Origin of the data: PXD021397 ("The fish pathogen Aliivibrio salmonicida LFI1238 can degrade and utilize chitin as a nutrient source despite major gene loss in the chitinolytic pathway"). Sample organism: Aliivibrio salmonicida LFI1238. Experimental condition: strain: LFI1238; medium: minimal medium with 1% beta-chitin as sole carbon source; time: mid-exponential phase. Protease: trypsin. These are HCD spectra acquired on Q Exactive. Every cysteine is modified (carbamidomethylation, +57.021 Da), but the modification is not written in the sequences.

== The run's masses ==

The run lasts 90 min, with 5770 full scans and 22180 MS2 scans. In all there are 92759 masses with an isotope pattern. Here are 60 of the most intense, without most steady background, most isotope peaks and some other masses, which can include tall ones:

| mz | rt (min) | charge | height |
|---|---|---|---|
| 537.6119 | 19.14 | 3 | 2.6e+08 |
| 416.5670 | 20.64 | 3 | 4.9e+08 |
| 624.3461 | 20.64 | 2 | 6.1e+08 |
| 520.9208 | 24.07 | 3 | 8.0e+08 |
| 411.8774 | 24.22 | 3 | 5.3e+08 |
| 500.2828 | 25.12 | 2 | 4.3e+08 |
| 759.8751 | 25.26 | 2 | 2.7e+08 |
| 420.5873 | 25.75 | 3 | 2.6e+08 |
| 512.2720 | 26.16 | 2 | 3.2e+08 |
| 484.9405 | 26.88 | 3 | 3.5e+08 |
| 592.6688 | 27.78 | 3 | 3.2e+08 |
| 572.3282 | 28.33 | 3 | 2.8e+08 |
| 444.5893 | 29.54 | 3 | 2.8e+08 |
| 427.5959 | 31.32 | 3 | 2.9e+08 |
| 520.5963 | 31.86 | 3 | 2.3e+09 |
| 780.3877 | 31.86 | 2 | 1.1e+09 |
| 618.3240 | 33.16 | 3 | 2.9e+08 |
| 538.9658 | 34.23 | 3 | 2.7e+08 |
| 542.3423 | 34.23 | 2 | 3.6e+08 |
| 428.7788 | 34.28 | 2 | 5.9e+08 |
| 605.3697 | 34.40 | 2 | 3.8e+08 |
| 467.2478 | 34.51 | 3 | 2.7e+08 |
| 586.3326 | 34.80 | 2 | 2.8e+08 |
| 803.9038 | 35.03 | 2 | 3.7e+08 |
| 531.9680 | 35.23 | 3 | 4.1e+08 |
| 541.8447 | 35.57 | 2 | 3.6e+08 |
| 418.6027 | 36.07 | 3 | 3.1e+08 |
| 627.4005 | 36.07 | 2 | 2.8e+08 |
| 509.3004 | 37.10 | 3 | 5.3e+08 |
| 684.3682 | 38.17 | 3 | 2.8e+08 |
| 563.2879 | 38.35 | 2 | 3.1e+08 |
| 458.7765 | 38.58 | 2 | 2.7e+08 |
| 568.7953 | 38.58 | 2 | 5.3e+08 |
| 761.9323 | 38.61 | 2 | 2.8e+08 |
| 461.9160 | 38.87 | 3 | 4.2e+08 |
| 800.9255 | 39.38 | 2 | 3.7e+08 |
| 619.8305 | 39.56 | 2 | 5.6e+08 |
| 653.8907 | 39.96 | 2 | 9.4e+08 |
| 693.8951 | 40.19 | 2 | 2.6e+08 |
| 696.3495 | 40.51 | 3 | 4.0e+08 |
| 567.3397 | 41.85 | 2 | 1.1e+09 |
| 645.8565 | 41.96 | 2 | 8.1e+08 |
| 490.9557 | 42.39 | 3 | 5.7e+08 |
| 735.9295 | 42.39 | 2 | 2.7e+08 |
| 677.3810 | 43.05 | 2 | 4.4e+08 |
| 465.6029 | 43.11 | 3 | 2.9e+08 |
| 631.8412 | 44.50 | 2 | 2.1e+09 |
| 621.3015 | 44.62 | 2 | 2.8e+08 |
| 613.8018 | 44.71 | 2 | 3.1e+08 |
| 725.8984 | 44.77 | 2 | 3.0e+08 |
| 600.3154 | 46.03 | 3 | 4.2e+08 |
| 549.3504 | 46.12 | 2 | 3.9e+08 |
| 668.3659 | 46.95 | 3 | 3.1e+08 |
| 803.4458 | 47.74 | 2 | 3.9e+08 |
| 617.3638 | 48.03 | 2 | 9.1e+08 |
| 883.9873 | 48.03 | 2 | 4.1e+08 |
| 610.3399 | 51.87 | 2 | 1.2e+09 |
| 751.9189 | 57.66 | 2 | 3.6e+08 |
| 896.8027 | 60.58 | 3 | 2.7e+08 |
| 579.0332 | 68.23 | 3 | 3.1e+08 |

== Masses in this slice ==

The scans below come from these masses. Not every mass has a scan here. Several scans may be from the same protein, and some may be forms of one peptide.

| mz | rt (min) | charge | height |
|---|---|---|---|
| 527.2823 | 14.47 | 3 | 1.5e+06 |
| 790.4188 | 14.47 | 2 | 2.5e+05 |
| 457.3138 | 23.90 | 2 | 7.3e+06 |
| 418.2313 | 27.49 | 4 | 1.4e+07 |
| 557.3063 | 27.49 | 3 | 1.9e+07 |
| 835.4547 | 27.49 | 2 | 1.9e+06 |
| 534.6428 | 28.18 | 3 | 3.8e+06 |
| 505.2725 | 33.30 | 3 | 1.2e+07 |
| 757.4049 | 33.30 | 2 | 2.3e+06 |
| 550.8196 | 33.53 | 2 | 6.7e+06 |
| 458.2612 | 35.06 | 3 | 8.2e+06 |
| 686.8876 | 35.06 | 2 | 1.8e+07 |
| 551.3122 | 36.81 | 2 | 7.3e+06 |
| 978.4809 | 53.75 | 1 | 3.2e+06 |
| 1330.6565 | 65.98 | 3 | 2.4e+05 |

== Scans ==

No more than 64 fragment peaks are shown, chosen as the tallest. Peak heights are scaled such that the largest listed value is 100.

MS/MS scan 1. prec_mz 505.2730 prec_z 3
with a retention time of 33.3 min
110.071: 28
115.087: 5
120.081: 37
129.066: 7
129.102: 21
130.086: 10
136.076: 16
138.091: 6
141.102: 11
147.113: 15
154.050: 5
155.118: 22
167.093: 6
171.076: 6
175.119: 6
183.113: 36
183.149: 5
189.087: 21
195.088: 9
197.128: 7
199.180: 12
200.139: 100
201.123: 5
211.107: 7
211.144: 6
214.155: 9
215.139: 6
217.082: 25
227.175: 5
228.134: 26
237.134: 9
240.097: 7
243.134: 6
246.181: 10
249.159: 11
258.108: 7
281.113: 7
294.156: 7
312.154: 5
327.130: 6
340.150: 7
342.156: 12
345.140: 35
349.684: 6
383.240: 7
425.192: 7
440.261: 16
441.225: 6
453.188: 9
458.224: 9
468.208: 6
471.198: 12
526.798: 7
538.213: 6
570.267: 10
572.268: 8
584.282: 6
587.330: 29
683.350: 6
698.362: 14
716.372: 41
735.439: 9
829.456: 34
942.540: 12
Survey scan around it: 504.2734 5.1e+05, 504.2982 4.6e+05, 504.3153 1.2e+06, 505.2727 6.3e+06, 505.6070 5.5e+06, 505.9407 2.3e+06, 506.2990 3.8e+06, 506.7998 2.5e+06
Sequence: NLSEQIIEFGHVK
Conf.: 99%
Fragment annotation: 110.071: imm H, 120.081: imm F, 129.102: y1-H2O+, 130.086: y1-NH3+, 147.113: y1+, 167.093: internal GH-CO, 183.113: internal LS-H2O, 189.087: internal SE-CO, 195.088: internal GH, 199.180: internal II-CO, 200.139: a2+, 201.123: internal LS, 211.107: b2-NH3+, 215.139: internal IE-CO, 217.082: internal SE, 227.175: internal II, 228.134: b2+, 237.134: internal HV, 240.097: internal EQ-H2O, 243.134: internal IE, 246.181: y2+, 258.108: internal EQ, 294.156: internal GHV, 327.130: internal SEQ-H2O, 342.156: internal FGH, 345.140: internal SEQ, 349.684: y6-H2O++, 383.240: y3+, 440.261: y4+, 441.225: internal FGHV, 458.224: internal LSEQ, 471.198: internal EFGH, 526.798: y9-H2O++, 572.268: b5+, 587.330: y5+, 698.362: y6-H2O+, 716.372: y6+, 829.456: y7+, 942.540: y8+

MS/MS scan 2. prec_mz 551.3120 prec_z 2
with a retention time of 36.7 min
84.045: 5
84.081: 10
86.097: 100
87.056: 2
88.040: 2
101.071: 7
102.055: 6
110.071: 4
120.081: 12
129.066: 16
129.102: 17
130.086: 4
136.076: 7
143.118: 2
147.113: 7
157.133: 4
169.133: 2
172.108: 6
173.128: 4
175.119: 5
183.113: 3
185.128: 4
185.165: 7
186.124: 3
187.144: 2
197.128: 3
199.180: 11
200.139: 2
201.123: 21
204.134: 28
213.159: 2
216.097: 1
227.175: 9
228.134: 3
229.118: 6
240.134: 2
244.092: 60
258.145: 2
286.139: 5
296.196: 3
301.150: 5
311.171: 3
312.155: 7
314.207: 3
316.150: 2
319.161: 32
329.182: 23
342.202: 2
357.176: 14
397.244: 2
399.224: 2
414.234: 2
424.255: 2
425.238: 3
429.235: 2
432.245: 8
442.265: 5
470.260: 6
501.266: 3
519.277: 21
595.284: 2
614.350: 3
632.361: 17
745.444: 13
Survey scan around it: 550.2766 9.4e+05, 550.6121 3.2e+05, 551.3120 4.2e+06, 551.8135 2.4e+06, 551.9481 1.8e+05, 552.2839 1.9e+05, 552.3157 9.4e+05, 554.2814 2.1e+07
Sequence: AGDILISLN[Deamidated]GK
Conf.: 99%
Fragment annotation: 84.081: imm K-NH3, 86.097: imm L/I, 88.040: imm D, 101.071: a2+, 129.066: b2+, 129.102: y1-H2O+, 130.086: y1-NH3+, 147.113: y1+, 173.128: internal IS-CO, 183.113: internal IS-H2O, 186.124: y2-H2O+, 199.180: internal IL-CO, 201.123: internal IS, 204.134: y2+, 216.097: a3+, 227.175: internal IL, 229.118: internal DI, 244.092: b3+, 286.139: internal GDI, 296.196: internal LIS-H2O, 301.150: y3-H2O+, 314.207: internal LIS, 316.150: internal SLN[Deamidated], 319.161: y3+, 329.182: a4+, 342.202: internal DIL, 357.176: b4+, 399.224: internal GDIL, 414.234: y4-H2O+, 429.235: internal ISLN[Deamidated], 432.245: y4+, 442.265: a5+, 470.260: b5+, 501.266: y5-H2O+, 519.277: y5+, 614.350: y6-H2O+, 632.361: y6+, 745.444: y7+

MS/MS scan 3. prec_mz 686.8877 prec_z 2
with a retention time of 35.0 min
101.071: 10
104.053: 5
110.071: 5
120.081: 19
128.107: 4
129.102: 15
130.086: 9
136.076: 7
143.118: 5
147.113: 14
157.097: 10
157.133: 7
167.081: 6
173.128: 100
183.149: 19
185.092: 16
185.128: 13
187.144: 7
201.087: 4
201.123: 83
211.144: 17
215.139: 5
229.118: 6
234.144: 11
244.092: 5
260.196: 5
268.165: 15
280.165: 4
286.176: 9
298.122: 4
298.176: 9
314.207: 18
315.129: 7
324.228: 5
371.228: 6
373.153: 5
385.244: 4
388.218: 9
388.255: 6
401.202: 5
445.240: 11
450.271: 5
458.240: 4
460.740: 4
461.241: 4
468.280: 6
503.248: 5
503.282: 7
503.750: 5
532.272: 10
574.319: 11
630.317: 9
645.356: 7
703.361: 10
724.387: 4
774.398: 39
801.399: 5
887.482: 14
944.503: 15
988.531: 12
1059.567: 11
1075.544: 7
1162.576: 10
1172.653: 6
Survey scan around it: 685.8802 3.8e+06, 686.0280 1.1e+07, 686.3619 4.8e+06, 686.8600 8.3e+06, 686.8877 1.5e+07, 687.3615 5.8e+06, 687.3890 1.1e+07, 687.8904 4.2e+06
Sequence: TVIATLAEADQIK
Conf.: 99%
Fragment annotation: 101.071: imm Q, 129.102: y1-H2O+, 130.086: y1-NH3+, 147.113: y1+, 157.133: internal IA-CO, 173.128: a2+, 185.128: internal IA, 187.144: internal TL-CO, 201.087: internal AE, 201.123: b2+, 215.139: internal TL, 244.092: internal DQ, 260.196: y2+, 268.165: internal IAT-H2O, 286.176: internal IAT, 314.207: b3+, 315.129: internal ADQ, 371.228: y3-NH3+, 385.244: b4+, 388.255: y3+, 468.280: b5-H2O+, 503.282: y4+, 574.319: y5+, 703.361: y6+, 774.398: y7+, 887.482: y8+, 988.531: y9+, 1059.567: y10+, 1172.653: y11+
Apparently also in the isolation window: LPSMGIELSGPGSK [z=2] - 211.144: b2+, 234.144: y2+, 298.176: b3+, 388.218: y4+, 445.240: y5+, 532.272: y6+, 645.356: y7+, 944.503: y10+, 1075.544: y11+, 1162.576: y12+

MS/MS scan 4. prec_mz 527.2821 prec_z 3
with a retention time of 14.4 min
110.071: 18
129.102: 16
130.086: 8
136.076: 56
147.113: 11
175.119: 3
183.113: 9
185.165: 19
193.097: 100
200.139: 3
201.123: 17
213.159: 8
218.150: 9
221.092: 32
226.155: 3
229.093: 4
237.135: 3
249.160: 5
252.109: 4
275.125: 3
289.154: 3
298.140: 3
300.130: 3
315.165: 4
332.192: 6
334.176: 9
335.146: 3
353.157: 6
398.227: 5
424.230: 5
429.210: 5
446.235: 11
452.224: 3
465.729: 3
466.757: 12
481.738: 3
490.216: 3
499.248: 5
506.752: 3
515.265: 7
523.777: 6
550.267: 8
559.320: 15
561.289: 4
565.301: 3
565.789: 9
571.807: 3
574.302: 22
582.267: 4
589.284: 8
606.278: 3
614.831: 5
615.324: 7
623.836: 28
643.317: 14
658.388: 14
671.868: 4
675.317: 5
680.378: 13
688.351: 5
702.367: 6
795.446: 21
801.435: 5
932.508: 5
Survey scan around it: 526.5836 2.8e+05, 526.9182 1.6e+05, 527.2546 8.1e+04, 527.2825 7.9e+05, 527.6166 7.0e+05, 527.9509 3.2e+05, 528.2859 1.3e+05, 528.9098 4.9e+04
Sequence: GYIVTNHHVINNAK
Conf.: 99%
Fragment annotation: 110.071: imm H, 129.102: y1-H2O+, 130.086: y1-NH3+, 136.076: imm Y, 147.113: y1+, 185.165: internal IV-CO, 193.097: a2+, 200.139: y2-H2O+, 201.123: y2-NH3+, 213.159: internal IV, 218.150: y2+, 221.092: b2+, 229.093: internal NN, 237.135: internal HV, 252.109: internal NH, 275.125: internal HH, 300.130: internal NNA, 315.165: y3-NH3+, 332.192: y3+, 334.176: b3+, 335.146: internal TNH-H2O, 353.157: internal TNH, 398.227: y7++, 429.210: y4-NH3+, 446.235: y4+, 452.224: internal VTNH, 466.757: y8++, 490.216: internal TNHH, 515.265: y9-NH3++, 523.777: y9++, 559.320: y5+, 565.301: y10-H2O++, 565.789: y10-NH3++, 574.302: y10++, 614.831: y11-H2O++, 615.324: y11-NH3++, 623.836: y11++, 658.388: y6+, 671.868: y12-NH3++, 680.378: y12++, 795.446: y7+, 932.508: y8+

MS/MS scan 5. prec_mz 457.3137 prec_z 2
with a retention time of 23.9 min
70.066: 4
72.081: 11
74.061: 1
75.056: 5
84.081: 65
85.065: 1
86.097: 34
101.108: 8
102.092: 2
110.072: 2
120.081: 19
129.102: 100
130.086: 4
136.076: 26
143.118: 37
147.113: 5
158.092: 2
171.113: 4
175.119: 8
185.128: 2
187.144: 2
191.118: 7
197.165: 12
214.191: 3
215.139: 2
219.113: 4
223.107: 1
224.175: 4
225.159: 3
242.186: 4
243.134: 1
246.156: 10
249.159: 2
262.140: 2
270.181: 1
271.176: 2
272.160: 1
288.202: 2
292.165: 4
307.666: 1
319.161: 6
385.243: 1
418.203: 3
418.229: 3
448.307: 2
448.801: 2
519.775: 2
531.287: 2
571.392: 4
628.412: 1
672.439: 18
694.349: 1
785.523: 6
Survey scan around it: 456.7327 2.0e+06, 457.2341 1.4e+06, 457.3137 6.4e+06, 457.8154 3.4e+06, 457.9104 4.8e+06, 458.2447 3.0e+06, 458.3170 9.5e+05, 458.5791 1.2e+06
Sequence: KITLGLIR
Conf.: 99%
Fragment annotation: 74.061: imm T, 84.081: imm K-NH3, 86.097: imm L/I, 101.108: a1+, 158.092: y1-NH3+, 175.119: y1+, 214.191: a2+, 224.175: b2-H2O+, 225.159: b2-NH3+, 242.186: b2+, 271.176: y2-NH3+, 272.160: internal TLG, 288.202: y2+, 385.243: internal ITLG, 448.307: parent-H2O++, 448.801: parent-NH3++, 571.392: y5+, 672.439: y6+, 785.523: y7+

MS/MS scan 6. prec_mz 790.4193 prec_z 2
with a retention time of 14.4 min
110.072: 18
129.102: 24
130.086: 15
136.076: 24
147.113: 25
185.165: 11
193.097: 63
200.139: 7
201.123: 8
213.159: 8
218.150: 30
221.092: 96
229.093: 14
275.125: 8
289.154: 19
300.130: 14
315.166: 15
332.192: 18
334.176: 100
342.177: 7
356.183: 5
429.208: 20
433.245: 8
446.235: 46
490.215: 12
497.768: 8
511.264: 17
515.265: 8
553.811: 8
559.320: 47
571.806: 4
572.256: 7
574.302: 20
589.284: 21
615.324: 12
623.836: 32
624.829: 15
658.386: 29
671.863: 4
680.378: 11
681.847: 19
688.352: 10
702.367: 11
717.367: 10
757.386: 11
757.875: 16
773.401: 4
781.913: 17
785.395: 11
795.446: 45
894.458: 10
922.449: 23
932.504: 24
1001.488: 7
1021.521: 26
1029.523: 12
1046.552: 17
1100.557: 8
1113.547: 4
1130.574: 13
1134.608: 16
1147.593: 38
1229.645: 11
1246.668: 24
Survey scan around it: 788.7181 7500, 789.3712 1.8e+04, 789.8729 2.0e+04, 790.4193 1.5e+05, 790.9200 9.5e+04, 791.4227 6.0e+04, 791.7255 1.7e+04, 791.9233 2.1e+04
The same neutral mass as scan 4, at another charge and at about the same time. Shared peaks include that scan's y4+, y5+, y6+, y7+, y8+, y10++, y11++ and y12++.
Sequence: GYIVTNHHVINNAK
Conf.: 99%
Fragment annotation: 110.072: imm H, 129.102: y1-H2O+, 130.086: y1-NH3+, 136.076: imm Y, 147.113: y1+, 185.165: internal IV-CO, 193.097: a2+, 200.139: y2-H2O+, 201.123: y2-NH3+, 213.159: internal IV, 218.150: y2+, 221.092: b2+, 229.093: internal NN, 275.125: internal HH, 300.130: internal NNA, 315.166: y3-NH3+, 332.192: y3+, 334.176: b3+, 342.177: internal INN, 429.208: y4-NH3+, 433.245: b4+, 446.235: y4+, 490.215: internal TNHH, 511.264: b9++, 515.265: y9-NH3++, 559.320: y5+, 574.302: y10++, 615.324: y11-NH3++, 623.836: y11++, 624.829: b11++, 658.386: y6+, 671.863: y12-NH3++, 680.378: y12++, 681.847: b12++, 717.367: b13++, 781.913: parent-NH3++, 785.395: b7+, 795.446: y7+, 894.458: a8+, 922.449: b8+, 932.504: y8+, 1021.521: b9+, 1029.523: y9-NH3+, 1046.552: y9+, 1130.574: y10-NH3+, 1134.608: b10+, 1147.593: y10+, 1229.645: y11-NH3+, 1246.668: y11+

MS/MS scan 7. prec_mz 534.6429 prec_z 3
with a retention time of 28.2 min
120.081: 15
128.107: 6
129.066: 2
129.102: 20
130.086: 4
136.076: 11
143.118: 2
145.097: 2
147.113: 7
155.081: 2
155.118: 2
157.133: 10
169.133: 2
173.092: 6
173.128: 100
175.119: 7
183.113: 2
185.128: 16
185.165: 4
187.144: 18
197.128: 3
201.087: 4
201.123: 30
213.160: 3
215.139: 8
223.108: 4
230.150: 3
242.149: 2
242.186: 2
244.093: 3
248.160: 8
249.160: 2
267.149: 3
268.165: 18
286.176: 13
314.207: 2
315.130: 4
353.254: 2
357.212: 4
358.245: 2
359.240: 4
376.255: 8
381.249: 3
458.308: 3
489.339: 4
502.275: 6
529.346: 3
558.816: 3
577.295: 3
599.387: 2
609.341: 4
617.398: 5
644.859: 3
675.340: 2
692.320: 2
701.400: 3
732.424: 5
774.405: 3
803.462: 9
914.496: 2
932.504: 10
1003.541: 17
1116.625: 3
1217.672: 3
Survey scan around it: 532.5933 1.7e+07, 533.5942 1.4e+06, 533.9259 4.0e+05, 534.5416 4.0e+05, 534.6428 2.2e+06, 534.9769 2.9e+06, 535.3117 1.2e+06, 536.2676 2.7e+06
Relative to scan 3, the neutral mass is about 229.15 Da heavier. Recurring here: that scan's b2+, b3+ and y1+. Shifted by that mass: scan 3's y2+ to 489.339 (y4+ here), y3+ to 617.398 (y5+ here), y4+ to 732.424 (y6+ here), y5+ to 803.462 (y7+ here), y6+ to 932.504 (y8+ here).
Sequence: TVIATLAEADQIKTK
Conf.: 99%
Fragment annotation: 129.102: y1-H2O+, 130.086: y1-NH3+, 145.097: internal AT-CO, 147.113: y1+, 155.081: internal AT-H2O, 157.133: internal IA-CO, 173.092: internal AT, 173.128: a2+, 183.113: b2-H2O+, 185.128: internal IA, 185.165: internal VI-CO, 187.144: internal TL-CO, 197.128: internal TL-H2O, 201.087: internal AE, 201.123: b2+, 213.160: internal VI, 215.139: internal TL, 230.150: y2-H2O+, 242.149: internal QI, 242.186: internal IK, 244.093: internal DQ, 248.160: y2+, 268.165: internal IAT-H2O, 286.176: internal IAT, 314.207: b3+, 315.130: internal ADQ, 357.212: internal ATLA, 358.245: y3-H2O+, 376.255: y3+, 489.339: y4+, 502.275: y9++, 558.816: y10++, 609.341: y11++, 617.398: y5+, 644.859: y12++, 701.400: y13++, 732.424: y6+, 803.462: y7+, 914.496: y8-H2O+, 932.504: y8+, 1003.541: y9+, 1116.625: y10+, 1217.672: y11+

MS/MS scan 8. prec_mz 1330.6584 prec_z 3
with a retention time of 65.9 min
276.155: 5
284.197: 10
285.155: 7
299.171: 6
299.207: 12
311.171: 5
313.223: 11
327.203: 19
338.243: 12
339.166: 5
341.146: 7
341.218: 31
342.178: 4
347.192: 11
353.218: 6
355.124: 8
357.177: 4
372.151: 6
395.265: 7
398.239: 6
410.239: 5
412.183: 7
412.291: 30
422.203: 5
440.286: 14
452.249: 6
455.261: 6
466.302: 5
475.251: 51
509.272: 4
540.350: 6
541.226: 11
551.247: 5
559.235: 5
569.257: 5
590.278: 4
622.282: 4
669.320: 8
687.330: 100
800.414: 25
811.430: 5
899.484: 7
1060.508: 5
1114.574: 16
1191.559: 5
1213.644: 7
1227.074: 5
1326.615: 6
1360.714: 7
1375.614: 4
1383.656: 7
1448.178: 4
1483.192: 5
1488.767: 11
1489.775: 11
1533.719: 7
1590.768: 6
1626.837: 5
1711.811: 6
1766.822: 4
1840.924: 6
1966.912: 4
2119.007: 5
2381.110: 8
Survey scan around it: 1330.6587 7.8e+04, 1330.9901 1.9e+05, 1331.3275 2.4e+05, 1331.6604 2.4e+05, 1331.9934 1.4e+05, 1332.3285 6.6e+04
Sequence: GILGVQGGELTAELAEAFDYDTNHGAFVSQVLPDGAAEK
Conf.: 99%
Fragment annotation: 276.155: y2+, 284.197: b3+, 285.155: internal GVQ, 313.223: a4+, 341.146: internal PDGA, 341.218: b4+, 342.178: internal GVQG, 347.192: y3+, 357.177: internal GGEL, 372.151: internal QGGE, 398.239: internal LGVQ, 412.183: internal PDGAA, 412.291: a5+, 440.286: b5+, 475.251: y5+, 541.226: internal PDGAAE, 590.278: y6+, 669.320: y7-H2O+, 687.330: y7+, 800.414: y8+, 811.430: b9+, 899.484: y9+, 1114.574: y11+, 1213.644: y12+, 1326.615: y25++, 1360.714: y13+, 1483.192: y28++, 1488.767: y15+, 1489.775: y15+ 13C, 1533.719: y29++, 1711.811: y33++, 1766.822: y34-H2O++, 1840.924: y18+, 2119.007: y20+, 2381.110: y22+

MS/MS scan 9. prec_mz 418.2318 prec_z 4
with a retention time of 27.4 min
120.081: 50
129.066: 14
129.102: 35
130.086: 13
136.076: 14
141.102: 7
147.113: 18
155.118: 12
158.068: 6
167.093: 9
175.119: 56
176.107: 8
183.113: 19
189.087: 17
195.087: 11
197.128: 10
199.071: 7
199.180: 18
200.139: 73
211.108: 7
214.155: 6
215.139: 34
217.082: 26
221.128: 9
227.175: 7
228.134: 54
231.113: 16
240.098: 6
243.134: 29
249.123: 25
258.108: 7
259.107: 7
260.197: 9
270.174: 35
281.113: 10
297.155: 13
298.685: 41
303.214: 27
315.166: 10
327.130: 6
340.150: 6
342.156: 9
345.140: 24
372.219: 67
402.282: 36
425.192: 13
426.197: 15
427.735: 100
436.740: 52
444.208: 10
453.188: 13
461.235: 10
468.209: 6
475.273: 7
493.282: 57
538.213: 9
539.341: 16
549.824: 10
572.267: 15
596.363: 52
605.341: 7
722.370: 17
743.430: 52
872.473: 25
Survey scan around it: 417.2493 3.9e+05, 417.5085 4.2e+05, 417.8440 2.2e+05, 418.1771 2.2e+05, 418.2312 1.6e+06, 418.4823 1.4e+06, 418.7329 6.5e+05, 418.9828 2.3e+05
Relative to scan 1, the neutral mass is about 156.10 Da heavier. Recurring here: scan 1's b2+ and b5+. Moved by the same mass: scan 1's y1+ to 303.214 (y2+ here), y2+ to 402.282 (y3+ here), y3+ to 539.341 (y4+ here), y4+ to 596.363 (y5+ here), y5+ to 743.430 (y6+ here).
Sequence: NLSEQIIEFGHVKR
Conf.: 99%
Fragment annotation: 120.081: imm F, 167.093: internal GH-CO, 175.119: y1+, 189.087: internal SE-CO, 195.087: internal GH, 199.071: internal SE-H2O, 199.180: internal II-CO, 200.139: a2+, 211.108: b2-NH3+, 215.139: internal IE-CO, 217.082: internal SE, 227.175: internal II, 228.134: b2+, 240.098: internal EQ-H2O, 243.134: internal IE, 258.108: internal EQ, 270.174: y4++, 297.155: b3-H2O+, 298.685: y5++, 303.214: y2+, 315.166: b3+, 327.130: internal SEQ-H2O, 342.156: internal FGH, 345.140: internal SEQ, 372.219: y6++, 402.282: y3+, 426.197: b4-H2O+, 427.735: y7-H2O++, 436.740: y7++, 444.208: b4+, 493.282: y8++, 539.341: y4+, 549.824: y9++, 572.267: b5+, 596.363: y5+, 605.341: y10-NH3++, 743.430: y6+, 872.473: y7+

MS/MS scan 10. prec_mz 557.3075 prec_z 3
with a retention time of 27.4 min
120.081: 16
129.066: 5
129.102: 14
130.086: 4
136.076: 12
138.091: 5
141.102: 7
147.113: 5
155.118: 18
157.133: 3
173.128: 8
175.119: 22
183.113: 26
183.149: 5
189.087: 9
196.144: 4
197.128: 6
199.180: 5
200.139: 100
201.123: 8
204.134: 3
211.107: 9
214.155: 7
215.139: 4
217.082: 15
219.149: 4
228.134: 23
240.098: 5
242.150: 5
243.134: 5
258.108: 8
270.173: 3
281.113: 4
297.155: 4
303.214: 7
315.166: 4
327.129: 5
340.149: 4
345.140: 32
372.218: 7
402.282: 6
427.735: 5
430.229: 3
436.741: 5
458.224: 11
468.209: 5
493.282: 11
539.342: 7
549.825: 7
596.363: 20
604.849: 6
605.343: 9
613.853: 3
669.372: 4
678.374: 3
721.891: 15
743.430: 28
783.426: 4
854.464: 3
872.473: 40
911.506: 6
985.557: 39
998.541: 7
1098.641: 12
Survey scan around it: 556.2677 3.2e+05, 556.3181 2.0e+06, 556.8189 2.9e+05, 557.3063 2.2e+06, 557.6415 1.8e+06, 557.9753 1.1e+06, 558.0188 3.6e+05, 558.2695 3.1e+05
The same neutral mass as scan 9, in a different charge state and at about the same time. The peaks in common include scan 9's y4++, y5+, y6+, y6++, y7+, y7++, y8++ and y9++.
Sequence: NLSEQIIEFGHVKR
Conf.: 99%
Fragment annotation: 120.081: imm F, 173.128: internal LS-CO, 175.119: y1+, 183.113: internal LS-H2O, 189.087: internal SE-CO, 200.139: a2+, 201.123: internal LS, 211.107: b2-NH3+, 214.155: internal QI-CO, 215.139: internal IE-CO, 217.082: internal SE, 228.134: b2+, 240.098: internal EQ-H2O, 242.150: internal QI, 243.134: internal IE, 258.108: internal EQ, 270.173: y4++, 297.155: b3-H2O+, 303.214: y2+, 315.166: b3+, 327.129: internal SEQ-H2O, 345.140: internal SEQ, 372.218: y6++, 402.282: y3+, 427.735: y7-H2O++, 436.741: y7++, 458.224: internal LSEQ, 493.282: y8++, 539.342: y4+, 549.825: y9++, 596.363: y5+, 604.849: y10-H2O++, 605.343: y10-NH3++, 613.853: y10++, 669.372: y11-H2O++, 678.374: y11++, 721.891: y12++, 743.430: y6+, 854.464: y7-H2O+, 872.473: y7+, 985.557: y8+, 1098.641: y9+

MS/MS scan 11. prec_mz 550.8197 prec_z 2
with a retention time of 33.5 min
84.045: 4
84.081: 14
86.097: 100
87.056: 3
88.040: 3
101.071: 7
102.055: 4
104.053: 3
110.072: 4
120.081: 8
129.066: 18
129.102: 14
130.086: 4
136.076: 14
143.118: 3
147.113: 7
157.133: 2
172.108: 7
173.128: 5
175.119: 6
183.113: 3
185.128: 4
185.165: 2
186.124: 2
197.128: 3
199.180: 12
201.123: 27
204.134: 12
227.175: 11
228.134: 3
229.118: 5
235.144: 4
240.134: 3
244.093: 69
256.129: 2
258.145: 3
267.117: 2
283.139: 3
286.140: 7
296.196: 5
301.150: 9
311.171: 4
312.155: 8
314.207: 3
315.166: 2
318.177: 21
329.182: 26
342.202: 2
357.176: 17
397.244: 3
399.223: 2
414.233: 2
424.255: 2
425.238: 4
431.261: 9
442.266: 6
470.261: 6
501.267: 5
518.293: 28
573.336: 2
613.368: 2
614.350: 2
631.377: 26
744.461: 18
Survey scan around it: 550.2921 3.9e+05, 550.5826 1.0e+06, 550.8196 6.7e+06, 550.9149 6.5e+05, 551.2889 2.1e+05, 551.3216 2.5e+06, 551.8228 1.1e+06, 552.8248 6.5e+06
Against scan 2, this peptide measures about 0.98 Da lighter. The peaks in common include scan 2's b2+, b3+, b4+, b5+, y1+ and y2+. Shifted by that mass: scan 2's y3+ to 318.177, y4+ to 431.261, y5+ to 518.293, y6+ to 631.377, y7+ to 744.461.
Sequence: AGDILISLNGK
Conf.: 99%
Fragment annotation: 84.081: imm K-NH3, 86.097: imm L/I, 87.056: imm N, 88.040: imm D, 101.071: a2+, 129.066: b2+, 129.102: y1-H2O+, 130.086: y1-NH3+, 147.113: y1+, 173.128: internal IS-CO, 183.113: internal IS-H2O, 186.124: y2-H2O+, 199.180: internal IL-CO, 201.123: internal IS, 204.134: y2+, 227.175: internal IL, 228.134: internal LN, 229.118: internal DI, 244.093: b3+, 286.140: internal GDI, 296.196: internal LIS-H2O, 301.150: y3-NH3+, 314.207: internal LIS, 315.166: internal SLN, 318.177: y3+, 329.182: a4+, 342.202: internal DIL, 357.176: b4+, 399.223: internal GDIL, 414.233: y4-NH3+, 431.261: y4+, 442.266: a5+, 470.261: b5+, 501.267: y5-NH3+, 518.293: y5+, 613.368: y6-H2O+, 614.350: y6-NH3+, 631.377: y6+, 744.461: y7+

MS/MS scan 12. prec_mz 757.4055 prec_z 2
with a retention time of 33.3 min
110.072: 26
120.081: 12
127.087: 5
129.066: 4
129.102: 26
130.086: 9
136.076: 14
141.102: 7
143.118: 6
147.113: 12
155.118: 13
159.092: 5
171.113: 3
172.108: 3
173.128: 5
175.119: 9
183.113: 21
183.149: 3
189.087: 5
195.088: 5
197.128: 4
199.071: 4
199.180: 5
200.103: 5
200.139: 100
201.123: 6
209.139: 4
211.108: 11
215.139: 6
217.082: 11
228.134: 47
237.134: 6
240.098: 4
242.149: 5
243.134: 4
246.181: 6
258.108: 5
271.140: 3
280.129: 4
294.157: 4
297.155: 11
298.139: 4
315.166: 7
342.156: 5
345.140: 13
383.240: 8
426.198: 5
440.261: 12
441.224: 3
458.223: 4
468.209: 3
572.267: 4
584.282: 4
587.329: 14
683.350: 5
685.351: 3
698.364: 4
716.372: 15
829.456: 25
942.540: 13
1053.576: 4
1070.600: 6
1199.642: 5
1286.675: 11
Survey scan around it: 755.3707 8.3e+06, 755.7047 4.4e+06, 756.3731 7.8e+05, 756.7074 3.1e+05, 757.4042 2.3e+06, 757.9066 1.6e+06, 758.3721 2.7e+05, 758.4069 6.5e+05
Same neutral mass as scan 1, in a different charge state and at about the same time. Recurring here: scan 1's y1+, y2+, y3+, y4+, y5+, y6+, y7+ and y8+.
Sequence: NLSEQIIEFGHVK
Conf.: 99%
Fragment annotation: 110.072: imm H, 120.081: imm F, 129.102: y1-H2O+, 130.086: y1-NH3+, 147.113: y1+, 173.128: internal LS-CO, 183.113: internal LS-H2O, 189.087: internal SE-CO, 195.088: internal GH, 199.071: internal SE-H2O, 200.139: a2+, 201.123: internal LS, 209.139: internal HV-CO, 211.108: b2-NH3+, 215.139: internal IE-CO, 217.082: internal SE, 228.134: b2+, 237.134: internal HV, 240.098: internal EQ-H2O, 242.149: internal QI, 243.134: internal IE, 246.181: y2+, 258.108: internal EQ, 294.157: internal GHV, 297.155: b3-H2O+, 298.139: b3-NH3+, 315.166: b3+, 342.156: internal FGH, 345.140: internal SEQ, 383.240: y3+, 426.198: b4-H2O+, 440.261: y4+, 441.224: internal FGHV, 458.223: internal LSEQ, 572.267: b5+, 587.329: y5+, 685.351: b6+, 698.364: y6-H2O+, 716.372: y6+, 829.456: y7+, 942.540: y8+, 1053.576: y9-NH3+, 1070.600: y9+, 1199.642: y10+, 1286.675: y11+

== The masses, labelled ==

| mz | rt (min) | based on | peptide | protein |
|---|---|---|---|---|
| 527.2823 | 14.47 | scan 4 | GYIVTNHHVINNAK | peptidase Do (B6ELY8) |
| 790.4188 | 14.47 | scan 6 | GYIVTNHHVINNAK | peptidase Do (B6ELY8) |
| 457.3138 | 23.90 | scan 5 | KITLGLIR | peptidase Do (B6ELY8) |
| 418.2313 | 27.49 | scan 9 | NLSEQIIEFGHVKR | peptidase Do (B6ELY8) |
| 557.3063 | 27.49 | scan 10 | NLSEQIIEFGHVKR | peptidase Do (B6ELY8) |
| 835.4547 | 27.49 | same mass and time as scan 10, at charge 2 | NLSEQIIEFGHVKR | peptidase Do (B6ELY8) |
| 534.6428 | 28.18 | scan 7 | TVIATLAEADQIKTK | peptidase Do (B6ELY8) |
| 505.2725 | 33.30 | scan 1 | NLSEQIIEFGHVK | peptidase Do (B6ELY8) |
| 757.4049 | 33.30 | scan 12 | NLSEQIIEFGHVK | peptidase Do (B6ELY8) |
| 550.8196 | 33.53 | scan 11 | AGDILISLNGK | peptidase Do (B6ELY8) |
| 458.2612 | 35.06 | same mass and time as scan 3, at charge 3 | TVIATLAEADQIK | peptidase Do (B6ELY8) |
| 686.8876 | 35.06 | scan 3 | TVIATLAEADQIK | peptidase Do (B6ELY8) |
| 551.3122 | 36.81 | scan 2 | AGDILISLN[Deamidated]GK | peptidase Do (B6ELY8) |
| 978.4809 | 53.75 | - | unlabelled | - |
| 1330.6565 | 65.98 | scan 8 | GILGVQGGELTAELAEAFDYDTNHGAFVSQVLPDGAAEK | peptidase Do (B6ELY8) |

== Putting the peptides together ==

- Scans 1, 2, 3, 4, 5, 6, 7, 8, 9, 10, 11 and 12: 8 peptides of peptidase Do (VSAL_I2667, B6ELY8). These scans cover residues 102-115, 253-305, 310-320, 340-347 and 353-367 of its 455 residues.